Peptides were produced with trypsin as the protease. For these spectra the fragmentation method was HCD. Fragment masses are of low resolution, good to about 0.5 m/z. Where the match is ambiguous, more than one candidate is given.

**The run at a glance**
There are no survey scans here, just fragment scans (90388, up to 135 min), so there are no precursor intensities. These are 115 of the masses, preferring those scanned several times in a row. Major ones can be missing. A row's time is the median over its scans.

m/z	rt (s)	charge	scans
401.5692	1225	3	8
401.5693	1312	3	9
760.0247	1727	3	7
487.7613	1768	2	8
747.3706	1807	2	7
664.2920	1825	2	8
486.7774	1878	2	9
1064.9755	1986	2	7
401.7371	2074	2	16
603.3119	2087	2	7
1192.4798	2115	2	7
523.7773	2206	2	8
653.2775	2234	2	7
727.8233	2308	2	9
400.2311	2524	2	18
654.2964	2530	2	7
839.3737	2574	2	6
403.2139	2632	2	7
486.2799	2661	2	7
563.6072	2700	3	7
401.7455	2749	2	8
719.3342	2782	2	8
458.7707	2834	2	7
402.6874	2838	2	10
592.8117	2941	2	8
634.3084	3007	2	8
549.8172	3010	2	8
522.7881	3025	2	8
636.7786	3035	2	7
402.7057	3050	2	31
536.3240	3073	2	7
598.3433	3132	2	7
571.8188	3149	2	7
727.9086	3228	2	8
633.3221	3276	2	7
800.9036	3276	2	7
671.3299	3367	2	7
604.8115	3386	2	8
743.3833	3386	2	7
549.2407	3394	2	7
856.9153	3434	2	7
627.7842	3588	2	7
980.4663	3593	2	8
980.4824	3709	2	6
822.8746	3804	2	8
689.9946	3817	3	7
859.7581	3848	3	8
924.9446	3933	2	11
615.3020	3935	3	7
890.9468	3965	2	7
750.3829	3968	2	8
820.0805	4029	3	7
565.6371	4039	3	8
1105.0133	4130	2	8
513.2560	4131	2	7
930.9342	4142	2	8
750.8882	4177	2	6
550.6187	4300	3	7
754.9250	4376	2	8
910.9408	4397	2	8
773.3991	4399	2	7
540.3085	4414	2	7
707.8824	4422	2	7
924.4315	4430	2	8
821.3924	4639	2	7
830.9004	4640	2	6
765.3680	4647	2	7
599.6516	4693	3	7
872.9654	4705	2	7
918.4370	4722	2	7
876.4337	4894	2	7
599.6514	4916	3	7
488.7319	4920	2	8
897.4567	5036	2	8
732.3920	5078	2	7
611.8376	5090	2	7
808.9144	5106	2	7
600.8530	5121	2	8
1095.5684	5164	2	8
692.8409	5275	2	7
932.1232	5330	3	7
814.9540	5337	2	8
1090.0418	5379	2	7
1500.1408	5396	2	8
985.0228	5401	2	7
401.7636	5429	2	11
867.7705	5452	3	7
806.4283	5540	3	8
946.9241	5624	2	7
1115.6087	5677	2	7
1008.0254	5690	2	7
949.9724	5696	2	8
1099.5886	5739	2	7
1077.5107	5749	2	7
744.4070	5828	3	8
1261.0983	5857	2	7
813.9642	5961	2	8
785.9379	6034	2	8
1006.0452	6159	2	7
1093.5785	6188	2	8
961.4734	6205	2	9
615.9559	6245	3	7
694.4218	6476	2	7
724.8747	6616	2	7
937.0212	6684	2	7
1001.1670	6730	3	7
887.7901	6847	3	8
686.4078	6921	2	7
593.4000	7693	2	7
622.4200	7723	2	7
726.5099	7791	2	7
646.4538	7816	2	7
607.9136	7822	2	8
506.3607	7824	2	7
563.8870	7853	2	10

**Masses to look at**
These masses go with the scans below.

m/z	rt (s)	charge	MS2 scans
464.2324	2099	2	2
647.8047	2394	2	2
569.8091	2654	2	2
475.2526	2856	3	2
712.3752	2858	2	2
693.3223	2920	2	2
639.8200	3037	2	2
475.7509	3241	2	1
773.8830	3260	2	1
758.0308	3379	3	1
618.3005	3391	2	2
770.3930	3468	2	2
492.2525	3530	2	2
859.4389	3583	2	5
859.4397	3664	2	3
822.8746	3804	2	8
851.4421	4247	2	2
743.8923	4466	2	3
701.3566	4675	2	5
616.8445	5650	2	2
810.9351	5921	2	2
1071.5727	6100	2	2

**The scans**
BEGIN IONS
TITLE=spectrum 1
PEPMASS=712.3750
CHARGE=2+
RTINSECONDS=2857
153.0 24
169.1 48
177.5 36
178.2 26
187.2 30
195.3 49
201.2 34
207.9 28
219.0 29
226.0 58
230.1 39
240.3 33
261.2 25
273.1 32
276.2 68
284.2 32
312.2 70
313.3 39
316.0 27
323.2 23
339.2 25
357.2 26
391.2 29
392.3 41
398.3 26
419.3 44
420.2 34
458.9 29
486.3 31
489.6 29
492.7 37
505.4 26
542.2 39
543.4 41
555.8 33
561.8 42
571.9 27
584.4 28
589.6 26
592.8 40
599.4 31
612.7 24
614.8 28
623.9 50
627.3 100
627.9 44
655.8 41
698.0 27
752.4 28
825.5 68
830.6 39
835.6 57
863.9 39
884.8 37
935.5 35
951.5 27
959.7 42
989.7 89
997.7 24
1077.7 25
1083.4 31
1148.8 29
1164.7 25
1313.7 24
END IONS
Rank 1: LGGIEEHVVVDEK
Probability: 99%
Also possible: none
Marked peaks: 276.2 [y2], 391.2 [y3], 589.6 [y5], 825.5 [y7], 1083.4 [y9], 542.2 [y9²⁺], 655.8 [y12²⁺], 599.4 [b6], 835.6 [b8], 1148.8 [b11], 153.0 [b2-H2O], 323.2 [b4-H2O]

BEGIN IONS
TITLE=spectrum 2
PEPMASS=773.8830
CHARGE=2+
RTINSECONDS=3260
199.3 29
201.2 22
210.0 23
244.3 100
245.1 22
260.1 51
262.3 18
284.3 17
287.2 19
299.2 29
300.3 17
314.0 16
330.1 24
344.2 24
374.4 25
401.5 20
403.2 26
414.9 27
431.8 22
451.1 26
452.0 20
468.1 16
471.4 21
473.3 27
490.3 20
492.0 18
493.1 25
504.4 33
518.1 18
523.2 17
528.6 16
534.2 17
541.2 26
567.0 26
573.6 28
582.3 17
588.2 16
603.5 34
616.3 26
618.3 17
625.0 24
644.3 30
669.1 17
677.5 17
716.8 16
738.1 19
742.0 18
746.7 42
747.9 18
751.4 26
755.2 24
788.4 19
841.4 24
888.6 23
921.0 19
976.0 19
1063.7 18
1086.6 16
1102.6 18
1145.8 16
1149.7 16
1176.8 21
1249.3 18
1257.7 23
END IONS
Rank 1: IGQM(+15.99)AAAGVIEPMDK
Probability: 90%
Also possible: none
Marked peaks: 262.3 [y2], 490.3 [y4], 888.6 [y8], 625.0 [y12²⁺], 299.2 [b3], 588.2 [b6], 473.3 [y4-NH3]

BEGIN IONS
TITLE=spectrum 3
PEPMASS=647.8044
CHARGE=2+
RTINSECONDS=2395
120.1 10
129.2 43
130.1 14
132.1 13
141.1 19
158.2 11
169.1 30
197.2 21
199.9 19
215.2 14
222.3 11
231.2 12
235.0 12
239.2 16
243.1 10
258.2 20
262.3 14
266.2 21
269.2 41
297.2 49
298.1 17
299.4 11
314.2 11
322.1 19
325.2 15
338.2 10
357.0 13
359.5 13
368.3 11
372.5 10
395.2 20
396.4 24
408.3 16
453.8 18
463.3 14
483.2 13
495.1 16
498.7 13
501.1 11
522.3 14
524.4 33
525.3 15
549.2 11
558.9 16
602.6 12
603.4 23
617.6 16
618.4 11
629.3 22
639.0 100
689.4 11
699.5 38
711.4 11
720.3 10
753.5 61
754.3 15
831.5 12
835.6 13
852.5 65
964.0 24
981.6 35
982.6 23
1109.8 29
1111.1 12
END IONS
Rank 1: QGGAEVNDFTTR
Probability: 99%
Also possible: none
Marked peaks: 524.4 [y4], 753.5 [y6], 852.5 [y7], 981.6 [y8], 243.1 [b3], 314.2 [b4], 169.1 [b2-NH3], 297.2 [b4-NH3], 215.2 [a3], 158.2 [a2 or y1-NH3], 639.0 [p-H2O²⁺], 120.1 [imm. F], 525.3 [y4 isotope], 982.6 [y8 isotope]

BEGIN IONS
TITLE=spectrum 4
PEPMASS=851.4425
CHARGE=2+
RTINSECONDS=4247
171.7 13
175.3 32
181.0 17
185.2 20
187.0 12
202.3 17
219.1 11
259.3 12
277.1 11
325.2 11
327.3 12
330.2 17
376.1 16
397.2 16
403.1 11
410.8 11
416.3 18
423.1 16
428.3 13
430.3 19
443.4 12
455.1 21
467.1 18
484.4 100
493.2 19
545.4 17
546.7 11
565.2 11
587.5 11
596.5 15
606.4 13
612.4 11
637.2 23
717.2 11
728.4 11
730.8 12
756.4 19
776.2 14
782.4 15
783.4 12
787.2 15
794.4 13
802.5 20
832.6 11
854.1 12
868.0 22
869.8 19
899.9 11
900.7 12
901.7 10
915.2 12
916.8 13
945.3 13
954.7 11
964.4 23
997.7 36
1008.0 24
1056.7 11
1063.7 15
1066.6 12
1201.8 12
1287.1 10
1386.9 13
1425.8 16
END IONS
Rank 1: ALMGSNMQSQAVPLVR
Probability: 99%
Also possible: none
Marked peaks: 175.3 [y1], 484.4 [y4], 782.4 [y7], 997.7 [y9], 565.2 [y10²⁺], 1386.9 [y13], 185.2 [b2]

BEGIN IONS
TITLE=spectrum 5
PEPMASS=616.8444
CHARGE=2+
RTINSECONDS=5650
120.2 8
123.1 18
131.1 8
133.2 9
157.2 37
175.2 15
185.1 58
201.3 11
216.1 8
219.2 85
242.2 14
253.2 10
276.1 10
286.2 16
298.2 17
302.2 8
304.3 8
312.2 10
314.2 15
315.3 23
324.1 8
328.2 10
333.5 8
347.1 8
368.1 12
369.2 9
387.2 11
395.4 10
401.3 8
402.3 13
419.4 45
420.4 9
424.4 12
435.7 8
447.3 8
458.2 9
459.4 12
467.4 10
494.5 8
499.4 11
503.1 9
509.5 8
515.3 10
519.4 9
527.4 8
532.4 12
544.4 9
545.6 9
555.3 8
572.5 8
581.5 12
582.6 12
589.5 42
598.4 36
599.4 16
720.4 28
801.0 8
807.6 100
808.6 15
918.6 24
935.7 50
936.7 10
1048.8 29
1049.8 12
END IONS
Rank 1: ALLQSMGLPFR
Probability: 99%
Also possible: none
Marked peaks: 175.2 [y1], 419.4 [y3], 532.4 [y4], 589.5 [y5], 720.4 [y6], 807.6 [y7], 935.7 [y8], 1048.8 [y9], 581.5 [y10²⁺], 185.1 [b2], 298.2 [b3], 304.3 [y2-H2O], 401.3 [y3-H2O], 402.3 [y3-NH3], 918.6 [y8-NH3], 157.2 [a2 or y1-H2O], 120.2 [imm. F], 420.4 [y3 isotope], 808.6 [y7 isotope], 936.7 [y8 isotope], 1049.8 [y9 isotope]

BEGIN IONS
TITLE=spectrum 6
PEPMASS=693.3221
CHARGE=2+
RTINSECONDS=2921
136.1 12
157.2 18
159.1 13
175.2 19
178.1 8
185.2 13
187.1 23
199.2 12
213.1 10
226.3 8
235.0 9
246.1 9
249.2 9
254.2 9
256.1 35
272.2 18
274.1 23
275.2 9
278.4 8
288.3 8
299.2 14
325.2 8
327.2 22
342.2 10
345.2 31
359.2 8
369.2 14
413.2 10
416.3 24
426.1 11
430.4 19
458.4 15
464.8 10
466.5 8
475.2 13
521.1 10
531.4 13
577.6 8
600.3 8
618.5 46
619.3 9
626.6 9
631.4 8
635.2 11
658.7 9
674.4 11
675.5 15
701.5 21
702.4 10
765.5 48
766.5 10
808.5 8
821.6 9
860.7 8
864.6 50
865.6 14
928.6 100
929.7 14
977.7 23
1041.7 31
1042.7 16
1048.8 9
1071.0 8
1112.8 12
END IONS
Rank 1: ADSALYM(+15.99)SDQLR
Probability: 99%
Also possible: none
Marked peaks: 175.2 [y1], 288.3 [y2], 416.3 [y3], 531.4 [y4], 618.5 [y5], 765.5 [y6], 928.6 [y7], 464.8 [y7²⁺], 1041.7 [y8], 1112.8 [y9], 187.1 [b2], 274.1 [b3], 345.2 [b4], 458.4 [b5], 157.2 [y1-H2O], 256.1 [b3-H2O], 327.2 [b4-H2O], 159.1 [a2], 430.4 [a5], 136.1 [imm. Y], 619.3 [y5 isotope], 766.5 [y6 isotope], 929.7 [y7 isotope], 1042.7 [y8 isotope]

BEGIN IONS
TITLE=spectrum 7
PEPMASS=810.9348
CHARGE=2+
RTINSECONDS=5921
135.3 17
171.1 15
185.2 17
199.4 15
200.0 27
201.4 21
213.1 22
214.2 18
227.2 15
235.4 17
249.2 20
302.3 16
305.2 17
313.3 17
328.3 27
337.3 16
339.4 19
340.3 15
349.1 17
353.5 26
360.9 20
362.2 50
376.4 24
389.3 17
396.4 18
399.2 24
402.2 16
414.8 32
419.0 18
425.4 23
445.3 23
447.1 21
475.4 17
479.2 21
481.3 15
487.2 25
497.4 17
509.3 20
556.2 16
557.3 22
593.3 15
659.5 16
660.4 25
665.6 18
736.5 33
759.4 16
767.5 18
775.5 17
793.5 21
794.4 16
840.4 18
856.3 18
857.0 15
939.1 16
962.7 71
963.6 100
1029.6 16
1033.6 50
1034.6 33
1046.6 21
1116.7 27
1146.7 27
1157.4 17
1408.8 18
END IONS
Rank 1: IVDFLAPEAEYVVR
Probability: 99%
Also possible: none
Marked peaks: 665.6 [y5], 736.5 [y6], 962.7 [y8], 1033.6 [y9], 1146.7 [y10], 1408.8 [y12], 213.1 [b2], 328.3 [b3], 475.4 [b4], 659.5 [b6], 185.2 [a2], 1034.6 [y9 isotope]

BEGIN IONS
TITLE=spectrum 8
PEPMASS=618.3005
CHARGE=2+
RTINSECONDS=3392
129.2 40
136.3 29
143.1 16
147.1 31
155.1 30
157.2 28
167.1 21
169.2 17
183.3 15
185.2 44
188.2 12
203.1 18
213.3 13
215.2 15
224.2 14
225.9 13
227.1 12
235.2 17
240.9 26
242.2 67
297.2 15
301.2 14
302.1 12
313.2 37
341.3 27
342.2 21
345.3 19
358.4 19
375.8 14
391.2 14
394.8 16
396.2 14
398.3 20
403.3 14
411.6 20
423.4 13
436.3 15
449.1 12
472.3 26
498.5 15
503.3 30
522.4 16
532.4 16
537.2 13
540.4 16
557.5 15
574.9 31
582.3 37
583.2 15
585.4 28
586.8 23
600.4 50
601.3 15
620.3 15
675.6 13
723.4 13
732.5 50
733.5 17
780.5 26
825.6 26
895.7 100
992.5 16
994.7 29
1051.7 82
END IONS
Rank 1: SPGVYFTSSYK
Probability: 99%
Also possible: none
Marked peaks: 147.1 [y1], 585.4 [y5], 732.5 [y6], 895.7 [y7], 994.7 [y8], 1051.7 [y9], 574.9 [y10²⁺], 185.2 [b2], 242.2 [b3], 341.3 [b4], 129.2 [y1-H2O], 167.1 [b2-H2O], 224.2 [b3-H2O], 157.2 [a2], 313.2 [a4], 136.3 [imm. Y], 733.5 [y6 isotope]

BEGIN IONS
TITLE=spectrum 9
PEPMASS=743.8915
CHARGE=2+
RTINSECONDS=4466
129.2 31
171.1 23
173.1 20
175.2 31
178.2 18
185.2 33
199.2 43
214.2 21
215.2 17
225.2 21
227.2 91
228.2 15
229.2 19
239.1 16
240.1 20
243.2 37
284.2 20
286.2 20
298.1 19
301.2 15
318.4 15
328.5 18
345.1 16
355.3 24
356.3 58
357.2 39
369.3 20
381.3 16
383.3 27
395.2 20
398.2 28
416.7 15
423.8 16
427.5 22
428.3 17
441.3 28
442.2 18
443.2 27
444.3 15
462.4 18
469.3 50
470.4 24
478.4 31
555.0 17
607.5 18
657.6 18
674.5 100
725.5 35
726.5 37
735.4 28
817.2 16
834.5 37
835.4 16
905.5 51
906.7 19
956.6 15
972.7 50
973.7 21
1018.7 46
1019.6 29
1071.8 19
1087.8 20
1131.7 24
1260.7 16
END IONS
Rank 1: LLEIIAC(+57.02)PVC(+57.02)NGK
Probability: 99%
Also possible: none
Marked peaks: 318.4 [y3], 478.4 [y4], 674.5 [y6], 834.5 [y7], 905.5 [y8], 1018.7 [y9], 1131.7 [y10], 1260.7 [y11], 227.2 [b2], 356.3 [b3], 469.3 [b4], 129.2 [y1-H2O], 199.2 [a2], 328.5 [a3], 441.3 [a4], 835.4 [y7 isotope], 906.7 [y8 isotope], 1019.6 [y9 isotope]

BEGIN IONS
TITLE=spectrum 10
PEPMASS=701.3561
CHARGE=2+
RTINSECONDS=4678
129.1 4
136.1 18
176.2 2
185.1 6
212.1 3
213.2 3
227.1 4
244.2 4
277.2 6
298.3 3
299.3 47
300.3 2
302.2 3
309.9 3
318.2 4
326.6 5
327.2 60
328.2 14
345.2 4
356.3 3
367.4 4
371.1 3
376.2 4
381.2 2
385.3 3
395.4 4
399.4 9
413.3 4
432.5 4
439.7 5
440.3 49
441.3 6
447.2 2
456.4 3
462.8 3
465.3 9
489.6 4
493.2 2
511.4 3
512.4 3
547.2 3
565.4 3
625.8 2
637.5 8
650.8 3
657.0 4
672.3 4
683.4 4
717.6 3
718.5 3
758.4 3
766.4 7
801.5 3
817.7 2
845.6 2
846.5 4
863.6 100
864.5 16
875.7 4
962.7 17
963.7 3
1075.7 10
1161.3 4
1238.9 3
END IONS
Rank 1: YYLVPETAFGNK
Probability: 99%
Also possible: none
Marked peaks: 318.2 [y3], 465.3 [y4], 637.5 [y6], 766.4 [y7], 863.6 [y8], 962.7 [y9], 1075.7 [y10], 327.2 [b2], 440.3 [b3], 244.2 [y2-NH3], 447.2 [y4-H2O], 845.6 [y8-H2O], 846.5 [y8-NH3], 299.3 [a2], 511.4 [a4], 441.3 [b3 isotope], 864.5 [y8 isotope], 963.7 [y9 isotope]

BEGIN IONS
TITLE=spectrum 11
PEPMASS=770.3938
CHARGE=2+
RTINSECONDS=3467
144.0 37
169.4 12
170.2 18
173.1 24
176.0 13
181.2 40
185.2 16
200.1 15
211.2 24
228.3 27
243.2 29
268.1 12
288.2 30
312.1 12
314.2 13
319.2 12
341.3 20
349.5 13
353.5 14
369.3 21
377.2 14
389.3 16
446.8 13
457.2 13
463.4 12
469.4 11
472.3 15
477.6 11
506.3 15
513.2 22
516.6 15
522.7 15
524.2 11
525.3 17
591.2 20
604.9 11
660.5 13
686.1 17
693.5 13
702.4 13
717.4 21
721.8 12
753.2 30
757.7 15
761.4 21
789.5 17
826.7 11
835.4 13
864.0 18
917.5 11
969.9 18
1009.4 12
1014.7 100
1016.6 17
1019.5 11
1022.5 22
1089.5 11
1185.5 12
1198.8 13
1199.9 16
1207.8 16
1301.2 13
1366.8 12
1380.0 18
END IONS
Rank 1: LNLGQPEAAQDDIR
Probability: 95%
Also possible: none
Marked peaks: 288.2 [y2], 717.4 [y6], 917.5 [y8], 1014.7 [y9], 228.3 [b2], 341.3 [b3], 1022.5 [b10], 211.2 [b2-NH3], 200.1 [a2], 761.4 [p-H2O²⁺]

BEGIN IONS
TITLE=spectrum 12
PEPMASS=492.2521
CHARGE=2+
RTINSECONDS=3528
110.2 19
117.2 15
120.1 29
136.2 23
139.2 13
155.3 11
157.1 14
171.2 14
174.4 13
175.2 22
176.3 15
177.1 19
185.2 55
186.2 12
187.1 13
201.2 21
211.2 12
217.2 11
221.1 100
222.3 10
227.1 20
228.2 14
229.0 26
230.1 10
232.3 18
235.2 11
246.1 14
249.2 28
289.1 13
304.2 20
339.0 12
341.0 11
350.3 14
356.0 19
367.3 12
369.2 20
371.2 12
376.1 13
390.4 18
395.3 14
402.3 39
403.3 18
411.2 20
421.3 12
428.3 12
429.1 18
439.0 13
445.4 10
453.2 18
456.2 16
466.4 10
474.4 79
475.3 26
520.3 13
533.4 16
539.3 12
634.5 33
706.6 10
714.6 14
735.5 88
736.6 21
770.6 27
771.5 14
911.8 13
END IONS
Rank 1: TFTTMLGGR
Probability: 99%
Also possible: none
Marked peaks: 175.2 [y1], 232.3 [y2], 402.3 [y4], 533.4 [y5], 634.5 [y6], 735.5 [y7], 249.2 [b2], 350.3 [b3], 221.1 [a2], 120.1 [imm. F], 736.6 [y7 isotope]

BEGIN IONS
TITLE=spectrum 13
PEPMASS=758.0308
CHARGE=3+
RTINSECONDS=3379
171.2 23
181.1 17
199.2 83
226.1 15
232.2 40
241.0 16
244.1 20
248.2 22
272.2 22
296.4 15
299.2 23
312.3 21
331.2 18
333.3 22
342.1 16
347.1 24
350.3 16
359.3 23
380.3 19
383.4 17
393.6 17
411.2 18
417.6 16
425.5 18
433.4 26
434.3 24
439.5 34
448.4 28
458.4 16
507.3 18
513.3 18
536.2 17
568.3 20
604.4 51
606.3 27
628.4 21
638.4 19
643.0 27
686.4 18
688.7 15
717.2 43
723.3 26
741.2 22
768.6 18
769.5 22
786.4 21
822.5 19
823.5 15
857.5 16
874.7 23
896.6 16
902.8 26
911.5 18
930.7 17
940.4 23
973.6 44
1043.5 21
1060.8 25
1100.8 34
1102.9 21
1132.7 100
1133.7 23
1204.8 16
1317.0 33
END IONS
Rank 1: ADRGPEAAQAAM(+15.99)NAALIQEDGR picked at isotope +1
Probability: 35%
Also possible: none
Marked peaks: 232.2 [y2], 347.1 [y3], 604.4 [y5], 717.2 [y6], 359.3 [y6²⁺], 688.7 [y13²⁺], 1043.5 [y20²⁺], 1100.8 [y21²⁺], 768.6 [b8], 896.6 [b9]

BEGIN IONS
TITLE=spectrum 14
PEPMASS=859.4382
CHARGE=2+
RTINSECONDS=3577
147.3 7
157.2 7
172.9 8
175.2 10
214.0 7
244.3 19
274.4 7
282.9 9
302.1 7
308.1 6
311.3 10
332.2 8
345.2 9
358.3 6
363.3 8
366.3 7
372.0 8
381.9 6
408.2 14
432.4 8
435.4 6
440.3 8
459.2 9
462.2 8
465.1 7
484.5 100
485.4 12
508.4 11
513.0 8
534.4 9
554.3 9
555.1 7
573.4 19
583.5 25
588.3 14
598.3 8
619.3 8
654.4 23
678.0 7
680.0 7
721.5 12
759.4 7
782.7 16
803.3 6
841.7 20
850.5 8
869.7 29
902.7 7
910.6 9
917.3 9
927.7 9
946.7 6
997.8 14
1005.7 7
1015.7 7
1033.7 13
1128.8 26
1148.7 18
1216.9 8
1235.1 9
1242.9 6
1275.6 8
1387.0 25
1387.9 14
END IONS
Compared with scan 4, this peptide measures about 15.99 Da heavier. Shared peaks include scan 4's y1, y4, y7, y9 and y13.
Rank 1: ALM(+15.99)GSNMQSQAVPLVR
Probability: 99%
Also possible: none
Marked peaks: 175.2 [y1], 274.4 [y2], 484.5 [y4], 583.5 [y5], 654.4 [y6], 782.7 [y7], 869.7 [y8], 435.4 [y8²⁺], 997.8 [y9], 1128.8 [y10], 1242.9 [y11], 1387.0 [y13], 332.2 [b3], 721.5 [b7], 573.4 [b6-NH3], 1216.9 [b12-H2O], 850.5 [p-H2O²⁺], 485.4 [y4 isotope], 1387.9 [y13 isotope]

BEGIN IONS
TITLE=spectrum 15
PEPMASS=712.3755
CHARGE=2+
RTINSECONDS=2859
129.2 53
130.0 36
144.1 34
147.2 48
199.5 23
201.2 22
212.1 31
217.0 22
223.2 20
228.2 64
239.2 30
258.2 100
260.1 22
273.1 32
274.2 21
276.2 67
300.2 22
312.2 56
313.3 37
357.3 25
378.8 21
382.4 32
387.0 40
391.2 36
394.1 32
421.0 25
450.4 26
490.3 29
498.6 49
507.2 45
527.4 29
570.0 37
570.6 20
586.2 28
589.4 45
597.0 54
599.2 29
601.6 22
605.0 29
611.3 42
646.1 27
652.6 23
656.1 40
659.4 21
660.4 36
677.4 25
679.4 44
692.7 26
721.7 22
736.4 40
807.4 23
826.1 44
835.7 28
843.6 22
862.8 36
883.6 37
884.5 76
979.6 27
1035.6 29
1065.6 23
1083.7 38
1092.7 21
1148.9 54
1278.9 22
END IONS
The same precursor as scan 1 and at about the same time. Shared peaks include that scan's y2, y3, y5, y9 and y12²⁺.
Rank 1: LGGIEEHVVVDEK
Probability: 99%
Also possible: none
Marked peaks: 147.2 [y1], 276.2 [y2], 391.2 [y3], 490.3 [y4], 589.4 [y5], 1083.7 [y9], 656.1 [y12²⁺], 228.2 [b3], 736.4 [b7], 129.2 [y1-H2O], 1065.6 [y9-H2O], 599.2 [y10²⁺ or b6]

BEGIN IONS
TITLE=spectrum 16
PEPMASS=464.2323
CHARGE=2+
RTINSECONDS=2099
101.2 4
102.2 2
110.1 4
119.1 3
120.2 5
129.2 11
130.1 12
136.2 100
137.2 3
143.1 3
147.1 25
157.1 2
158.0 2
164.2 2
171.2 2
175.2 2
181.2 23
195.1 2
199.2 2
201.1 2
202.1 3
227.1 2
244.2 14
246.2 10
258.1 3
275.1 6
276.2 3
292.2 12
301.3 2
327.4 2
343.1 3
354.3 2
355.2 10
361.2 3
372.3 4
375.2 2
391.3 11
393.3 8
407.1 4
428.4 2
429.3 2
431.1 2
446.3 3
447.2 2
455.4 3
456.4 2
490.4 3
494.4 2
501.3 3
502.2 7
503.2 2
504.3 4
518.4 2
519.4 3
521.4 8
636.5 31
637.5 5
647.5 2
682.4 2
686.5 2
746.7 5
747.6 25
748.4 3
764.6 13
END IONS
Rank 1: YQDQFVK
Probability: 99%
Also possible: none
Marked peaks: 147.1 [y1], 246.2 [y2], 393.3 [y3], 521.4 [y4], 636.5 [y5], 764.6 [y6], 292.2 [b2], 407.1 [b3], 682.4 [b5], 129.2 [y1-H2O], 130.1 [y1-NH3], 375.2 [y3-H2O], 504.3 [y4-NH3], 747.6 [y6-NH3], 275.1 [b2-NH3], 120.2 [imm. F], 637.5 [y5 isotope], 748.4 [y6-NH3 isotope]

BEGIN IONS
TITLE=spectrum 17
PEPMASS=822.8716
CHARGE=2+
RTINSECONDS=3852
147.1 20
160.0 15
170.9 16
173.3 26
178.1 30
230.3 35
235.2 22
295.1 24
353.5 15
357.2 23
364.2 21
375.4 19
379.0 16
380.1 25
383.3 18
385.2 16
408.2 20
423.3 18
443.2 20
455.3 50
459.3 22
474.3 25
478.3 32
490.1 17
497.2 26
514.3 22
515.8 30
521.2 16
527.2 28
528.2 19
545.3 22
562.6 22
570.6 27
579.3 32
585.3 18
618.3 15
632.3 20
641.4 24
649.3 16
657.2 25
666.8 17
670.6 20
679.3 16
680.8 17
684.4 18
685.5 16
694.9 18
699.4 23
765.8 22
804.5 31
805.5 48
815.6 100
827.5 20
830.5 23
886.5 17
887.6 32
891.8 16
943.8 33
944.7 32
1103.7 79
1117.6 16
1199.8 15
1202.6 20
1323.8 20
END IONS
Rank 1: SSM(+15.99)GYC(+57.02)GAPDLTTLR
Probability: 99%
Also possible: none
Marked peaks: 815.6 [y7], 886.5 [y8], 943.8 [y9], 1103.7 [y10], 1323.8 [y12], 379.0 [b4], 830.5 [b8], 684.4 [b6-H2O], 147.1 [a2], 514.3 [a5]

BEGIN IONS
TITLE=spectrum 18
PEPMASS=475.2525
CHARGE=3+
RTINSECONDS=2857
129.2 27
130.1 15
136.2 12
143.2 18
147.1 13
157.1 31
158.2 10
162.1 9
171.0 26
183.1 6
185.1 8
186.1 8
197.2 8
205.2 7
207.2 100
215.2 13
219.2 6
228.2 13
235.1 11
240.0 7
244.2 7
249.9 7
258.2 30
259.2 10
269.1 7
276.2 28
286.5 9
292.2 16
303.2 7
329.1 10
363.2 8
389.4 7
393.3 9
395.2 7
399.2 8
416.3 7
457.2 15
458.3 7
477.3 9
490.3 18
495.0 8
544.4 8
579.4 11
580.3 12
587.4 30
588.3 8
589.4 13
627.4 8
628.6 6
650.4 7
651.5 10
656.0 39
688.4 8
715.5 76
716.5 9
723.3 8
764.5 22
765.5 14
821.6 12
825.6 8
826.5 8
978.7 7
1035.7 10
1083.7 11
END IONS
Same neutral mass as scan 1, at another charge and at about the same time. The peaks in common include scan 1's y2, y5, y7 and y12²⁺.
Rank 1: LGGIEEHVVVDEK
Probability: 99%
Also possible: none
Marked peaks: 147.1 [y1], 276.2 [y2], 490.3 [y4], 589.4 [y5], 688.4 [y6], 825.6 [y7], 627.4 [y11²⁺], 656.0 [y12²⁺], 228.2 [b3], 129.2 [y1-H2O], 258.2 [y2-H2O], 143.2 [a2]

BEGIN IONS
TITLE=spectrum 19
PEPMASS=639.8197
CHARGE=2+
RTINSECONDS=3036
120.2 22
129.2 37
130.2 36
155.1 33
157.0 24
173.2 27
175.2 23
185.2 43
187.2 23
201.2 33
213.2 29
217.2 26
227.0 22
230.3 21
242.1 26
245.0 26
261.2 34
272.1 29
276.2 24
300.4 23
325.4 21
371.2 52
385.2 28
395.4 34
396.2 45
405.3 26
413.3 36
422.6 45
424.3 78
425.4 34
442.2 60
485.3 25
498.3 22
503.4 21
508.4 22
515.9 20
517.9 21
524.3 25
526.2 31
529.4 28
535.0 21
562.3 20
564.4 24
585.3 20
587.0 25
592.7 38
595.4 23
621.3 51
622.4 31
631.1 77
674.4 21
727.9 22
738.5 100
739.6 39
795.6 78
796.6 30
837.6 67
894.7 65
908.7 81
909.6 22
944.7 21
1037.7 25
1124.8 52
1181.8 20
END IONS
Rank 1: not identified

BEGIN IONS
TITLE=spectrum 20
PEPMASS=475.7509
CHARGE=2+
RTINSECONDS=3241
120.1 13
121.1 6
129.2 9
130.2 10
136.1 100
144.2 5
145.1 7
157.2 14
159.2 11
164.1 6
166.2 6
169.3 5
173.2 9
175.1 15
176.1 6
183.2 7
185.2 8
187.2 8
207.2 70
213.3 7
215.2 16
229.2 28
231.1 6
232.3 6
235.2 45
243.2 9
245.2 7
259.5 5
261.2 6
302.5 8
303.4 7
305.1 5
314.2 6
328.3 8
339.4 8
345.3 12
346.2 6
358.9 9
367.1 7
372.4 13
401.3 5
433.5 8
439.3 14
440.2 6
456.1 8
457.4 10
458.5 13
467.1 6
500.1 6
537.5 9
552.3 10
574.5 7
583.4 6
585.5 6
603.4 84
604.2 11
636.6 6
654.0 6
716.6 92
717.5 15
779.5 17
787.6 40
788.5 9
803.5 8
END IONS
Rank 1: YAIEELGR
Probability: 99%
Also possible: none
Marked peaks: 175.1 [y1], 232.3 [y2], 345.3 [y3], 603.4 [y5], 302.5 [y5²⁺], 716.6 [y6], 358.9 [y6²⁺], 787.6 [y7], 235.2 [b2], 157.2 [y1-H2O], 215.2 [y2-NH3], 328.3 [y3-NH3], 207.2 [a2], 604.2 [y5 isotope], 717.5 [y6 isotope], 788.5 [y7 isotope]

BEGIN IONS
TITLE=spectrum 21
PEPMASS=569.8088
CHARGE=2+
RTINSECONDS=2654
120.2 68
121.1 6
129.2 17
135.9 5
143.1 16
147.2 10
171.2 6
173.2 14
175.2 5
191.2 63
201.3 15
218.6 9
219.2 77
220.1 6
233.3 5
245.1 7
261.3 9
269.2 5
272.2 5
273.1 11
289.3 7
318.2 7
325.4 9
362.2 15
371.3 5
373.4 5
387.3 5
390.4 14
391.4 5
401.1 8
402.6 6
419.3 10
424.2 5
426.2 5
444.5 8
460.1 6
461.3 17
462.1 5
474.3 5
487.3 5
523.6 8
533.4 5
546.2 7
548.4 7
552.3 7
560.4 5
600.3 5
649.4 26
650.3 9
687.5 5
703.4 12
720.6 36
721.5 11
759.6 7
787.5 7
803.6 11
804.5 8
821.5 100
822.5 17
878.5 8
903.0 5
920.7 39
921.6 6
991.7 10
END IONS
Rank 1: FAVTATSVTNK
Probability: 99%
Also possible: none
Marked peaks: 147.2 [y1], 261.3 [y2], 362.2 [y3], 461.3 [y4], 548.4 [y5], 649.4 [y6], 325.4 [y6²⁺], 720.6 [y7], 821.5 [y8], 920.7 [y9], 991.7 [y10], 219.2 [b2], 318.2 [b3], 419.3 [b4], 878.5 [b9], 129.2 [y1-H2O], 703.4 [y7-NH3], 803.6 [y8-H2O], 201.3 [b2-H2O], 759.6 [b8-H2O], 191.2 [a2], 462.1 [y4 isotope], 650.3 [y6 isotope], 721.5 [y7 isotope], 822.5 [y8 isotope], 921.6 [y9 isotope]

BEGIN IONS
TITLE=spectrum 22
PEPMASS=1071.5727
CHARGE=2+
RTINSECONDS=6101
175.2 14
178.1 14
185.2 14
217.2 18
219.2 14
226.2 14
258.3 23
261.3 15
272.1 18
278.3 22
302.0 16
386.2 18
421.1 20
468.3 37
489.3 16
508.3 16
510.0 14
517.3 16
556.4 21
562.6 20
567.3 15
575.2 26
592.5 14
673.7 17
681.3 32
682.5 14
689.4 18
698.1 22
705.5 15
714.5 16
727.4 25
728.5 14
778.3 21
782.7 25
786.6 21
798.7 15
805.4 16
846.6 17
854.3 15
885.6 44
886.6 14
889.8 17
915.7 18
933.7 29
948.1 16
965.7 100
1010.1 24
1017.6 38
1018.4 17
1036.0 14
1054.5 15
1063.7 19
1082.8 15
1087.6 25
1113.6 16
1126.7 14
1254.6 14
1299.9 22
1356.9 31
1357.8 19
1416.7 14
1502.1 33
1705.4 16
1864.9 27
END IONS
Rank 1: VLPQGFGSGLVAMPDGVLQTR
Probability: 90%
Also possible: none
Marked peaks: 175.2 [y1], 517.3 [y4], 673.7 [y6], 885.6 [y8], 1087.6 [y10], 1299.9 [y12], 1356.9 [y13], 965.7 [y19²⁺], 786.6 [b8], 1126.7 [b12], 258.3 [y2-H2O], 681.3 [b7-H2O], 185.2 [a2], 886.6 [y8 isotope], 1357.8 [y13 isotope]

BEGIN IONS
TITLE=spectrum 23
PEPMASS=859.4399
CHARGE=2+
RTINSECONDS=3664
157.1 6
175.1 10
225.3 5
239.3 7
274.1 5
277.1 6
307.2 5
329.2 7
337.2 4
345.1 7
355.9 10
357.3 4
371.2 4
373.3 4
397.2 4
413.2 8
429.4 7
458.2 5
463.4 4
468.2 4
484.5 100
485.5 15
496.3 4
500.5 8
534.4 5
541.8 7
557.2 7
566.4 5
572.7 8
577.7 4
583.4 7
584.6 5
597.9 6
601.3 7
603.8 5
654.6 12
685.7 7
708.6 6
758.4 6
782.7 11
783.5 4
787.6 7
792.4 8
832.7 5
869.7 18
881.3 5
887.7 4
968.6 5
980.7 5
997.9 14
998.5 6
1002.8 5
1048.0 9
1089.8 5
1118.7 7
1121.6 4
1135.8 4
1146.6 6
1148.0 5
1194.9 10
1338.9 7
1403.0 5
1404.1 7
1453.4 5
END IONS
The same precursor as scan 14. A modification may sit on another residue here, which would move the fragments between the two sites. Recurring here: scan 14's y1, y4, y5, y6, y7, y8 and y9.
Rank 1: ALMGSNM(+15.99)QSQAVPLVR
Probability: 80%
Also possible: ALM(+15.99)GSNMQSQAVPLVR (15%)
Too few site-determining ions to place the modification firmly.
Marked peaks, assuming the first: 175.1 [y1], 484.5 [y4], 583.4 [y5], 654.6 [y6], 782.7 [y7], 869.7 [y8], 997.9 [y9], 1403.0 [y13], 373.3 [b4], 980.7 [y9-NH3], 485.5 [y4 isotope], 783.5 [y7 isotope]

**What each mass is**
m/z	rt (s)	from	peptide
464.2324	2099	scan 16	YQDQFVK
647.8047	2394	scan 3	QGGAEVNDFTTR
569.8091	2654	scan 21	FAVTATSVTNK
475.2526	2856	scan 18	LGGIEEHVVVDEK
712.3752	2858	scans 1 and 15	LGGIEEHVVVDEK
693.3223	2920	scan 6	ADSALYM(+15.99)SDQLR
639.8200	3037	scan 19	unlabelled
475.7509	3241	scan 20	YAIEELGR
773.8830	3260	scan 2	IGQM(+15.99)AAAGVIEPMDK
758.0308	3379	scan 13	ADRGPEAAQAAM(+15.99)NAALIQEDGR picked at isotope +1 (only a guess)
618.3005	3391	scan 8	SPGVYFTSSYK
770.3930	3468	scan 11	LNLGQPEAAQDDIR
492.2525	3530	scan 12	TFTTMLGGR
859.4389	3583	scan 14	ALM(+15.99)GSNMQSQAVPLVR
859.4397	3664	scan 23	ALMGSNM(+15.99)QSQAVPLVR (site uncertain)
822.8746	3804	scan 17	SSM(+15.99)GYC(+57.02)GAPDLTTLR
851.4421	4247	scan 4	ALMGSNMQSQAVPLVR
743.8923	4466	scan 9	LLEIIAC(+57.02)PVC(+57.02)NGK
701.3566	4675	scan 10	YYLVPETAFGNK
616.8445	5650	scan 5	ALLQSMGLPFR
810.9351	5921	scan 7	IVDFLAPEAEYVVR
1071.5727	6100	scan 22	VLPQGFGSGLVAMPDGVLQTR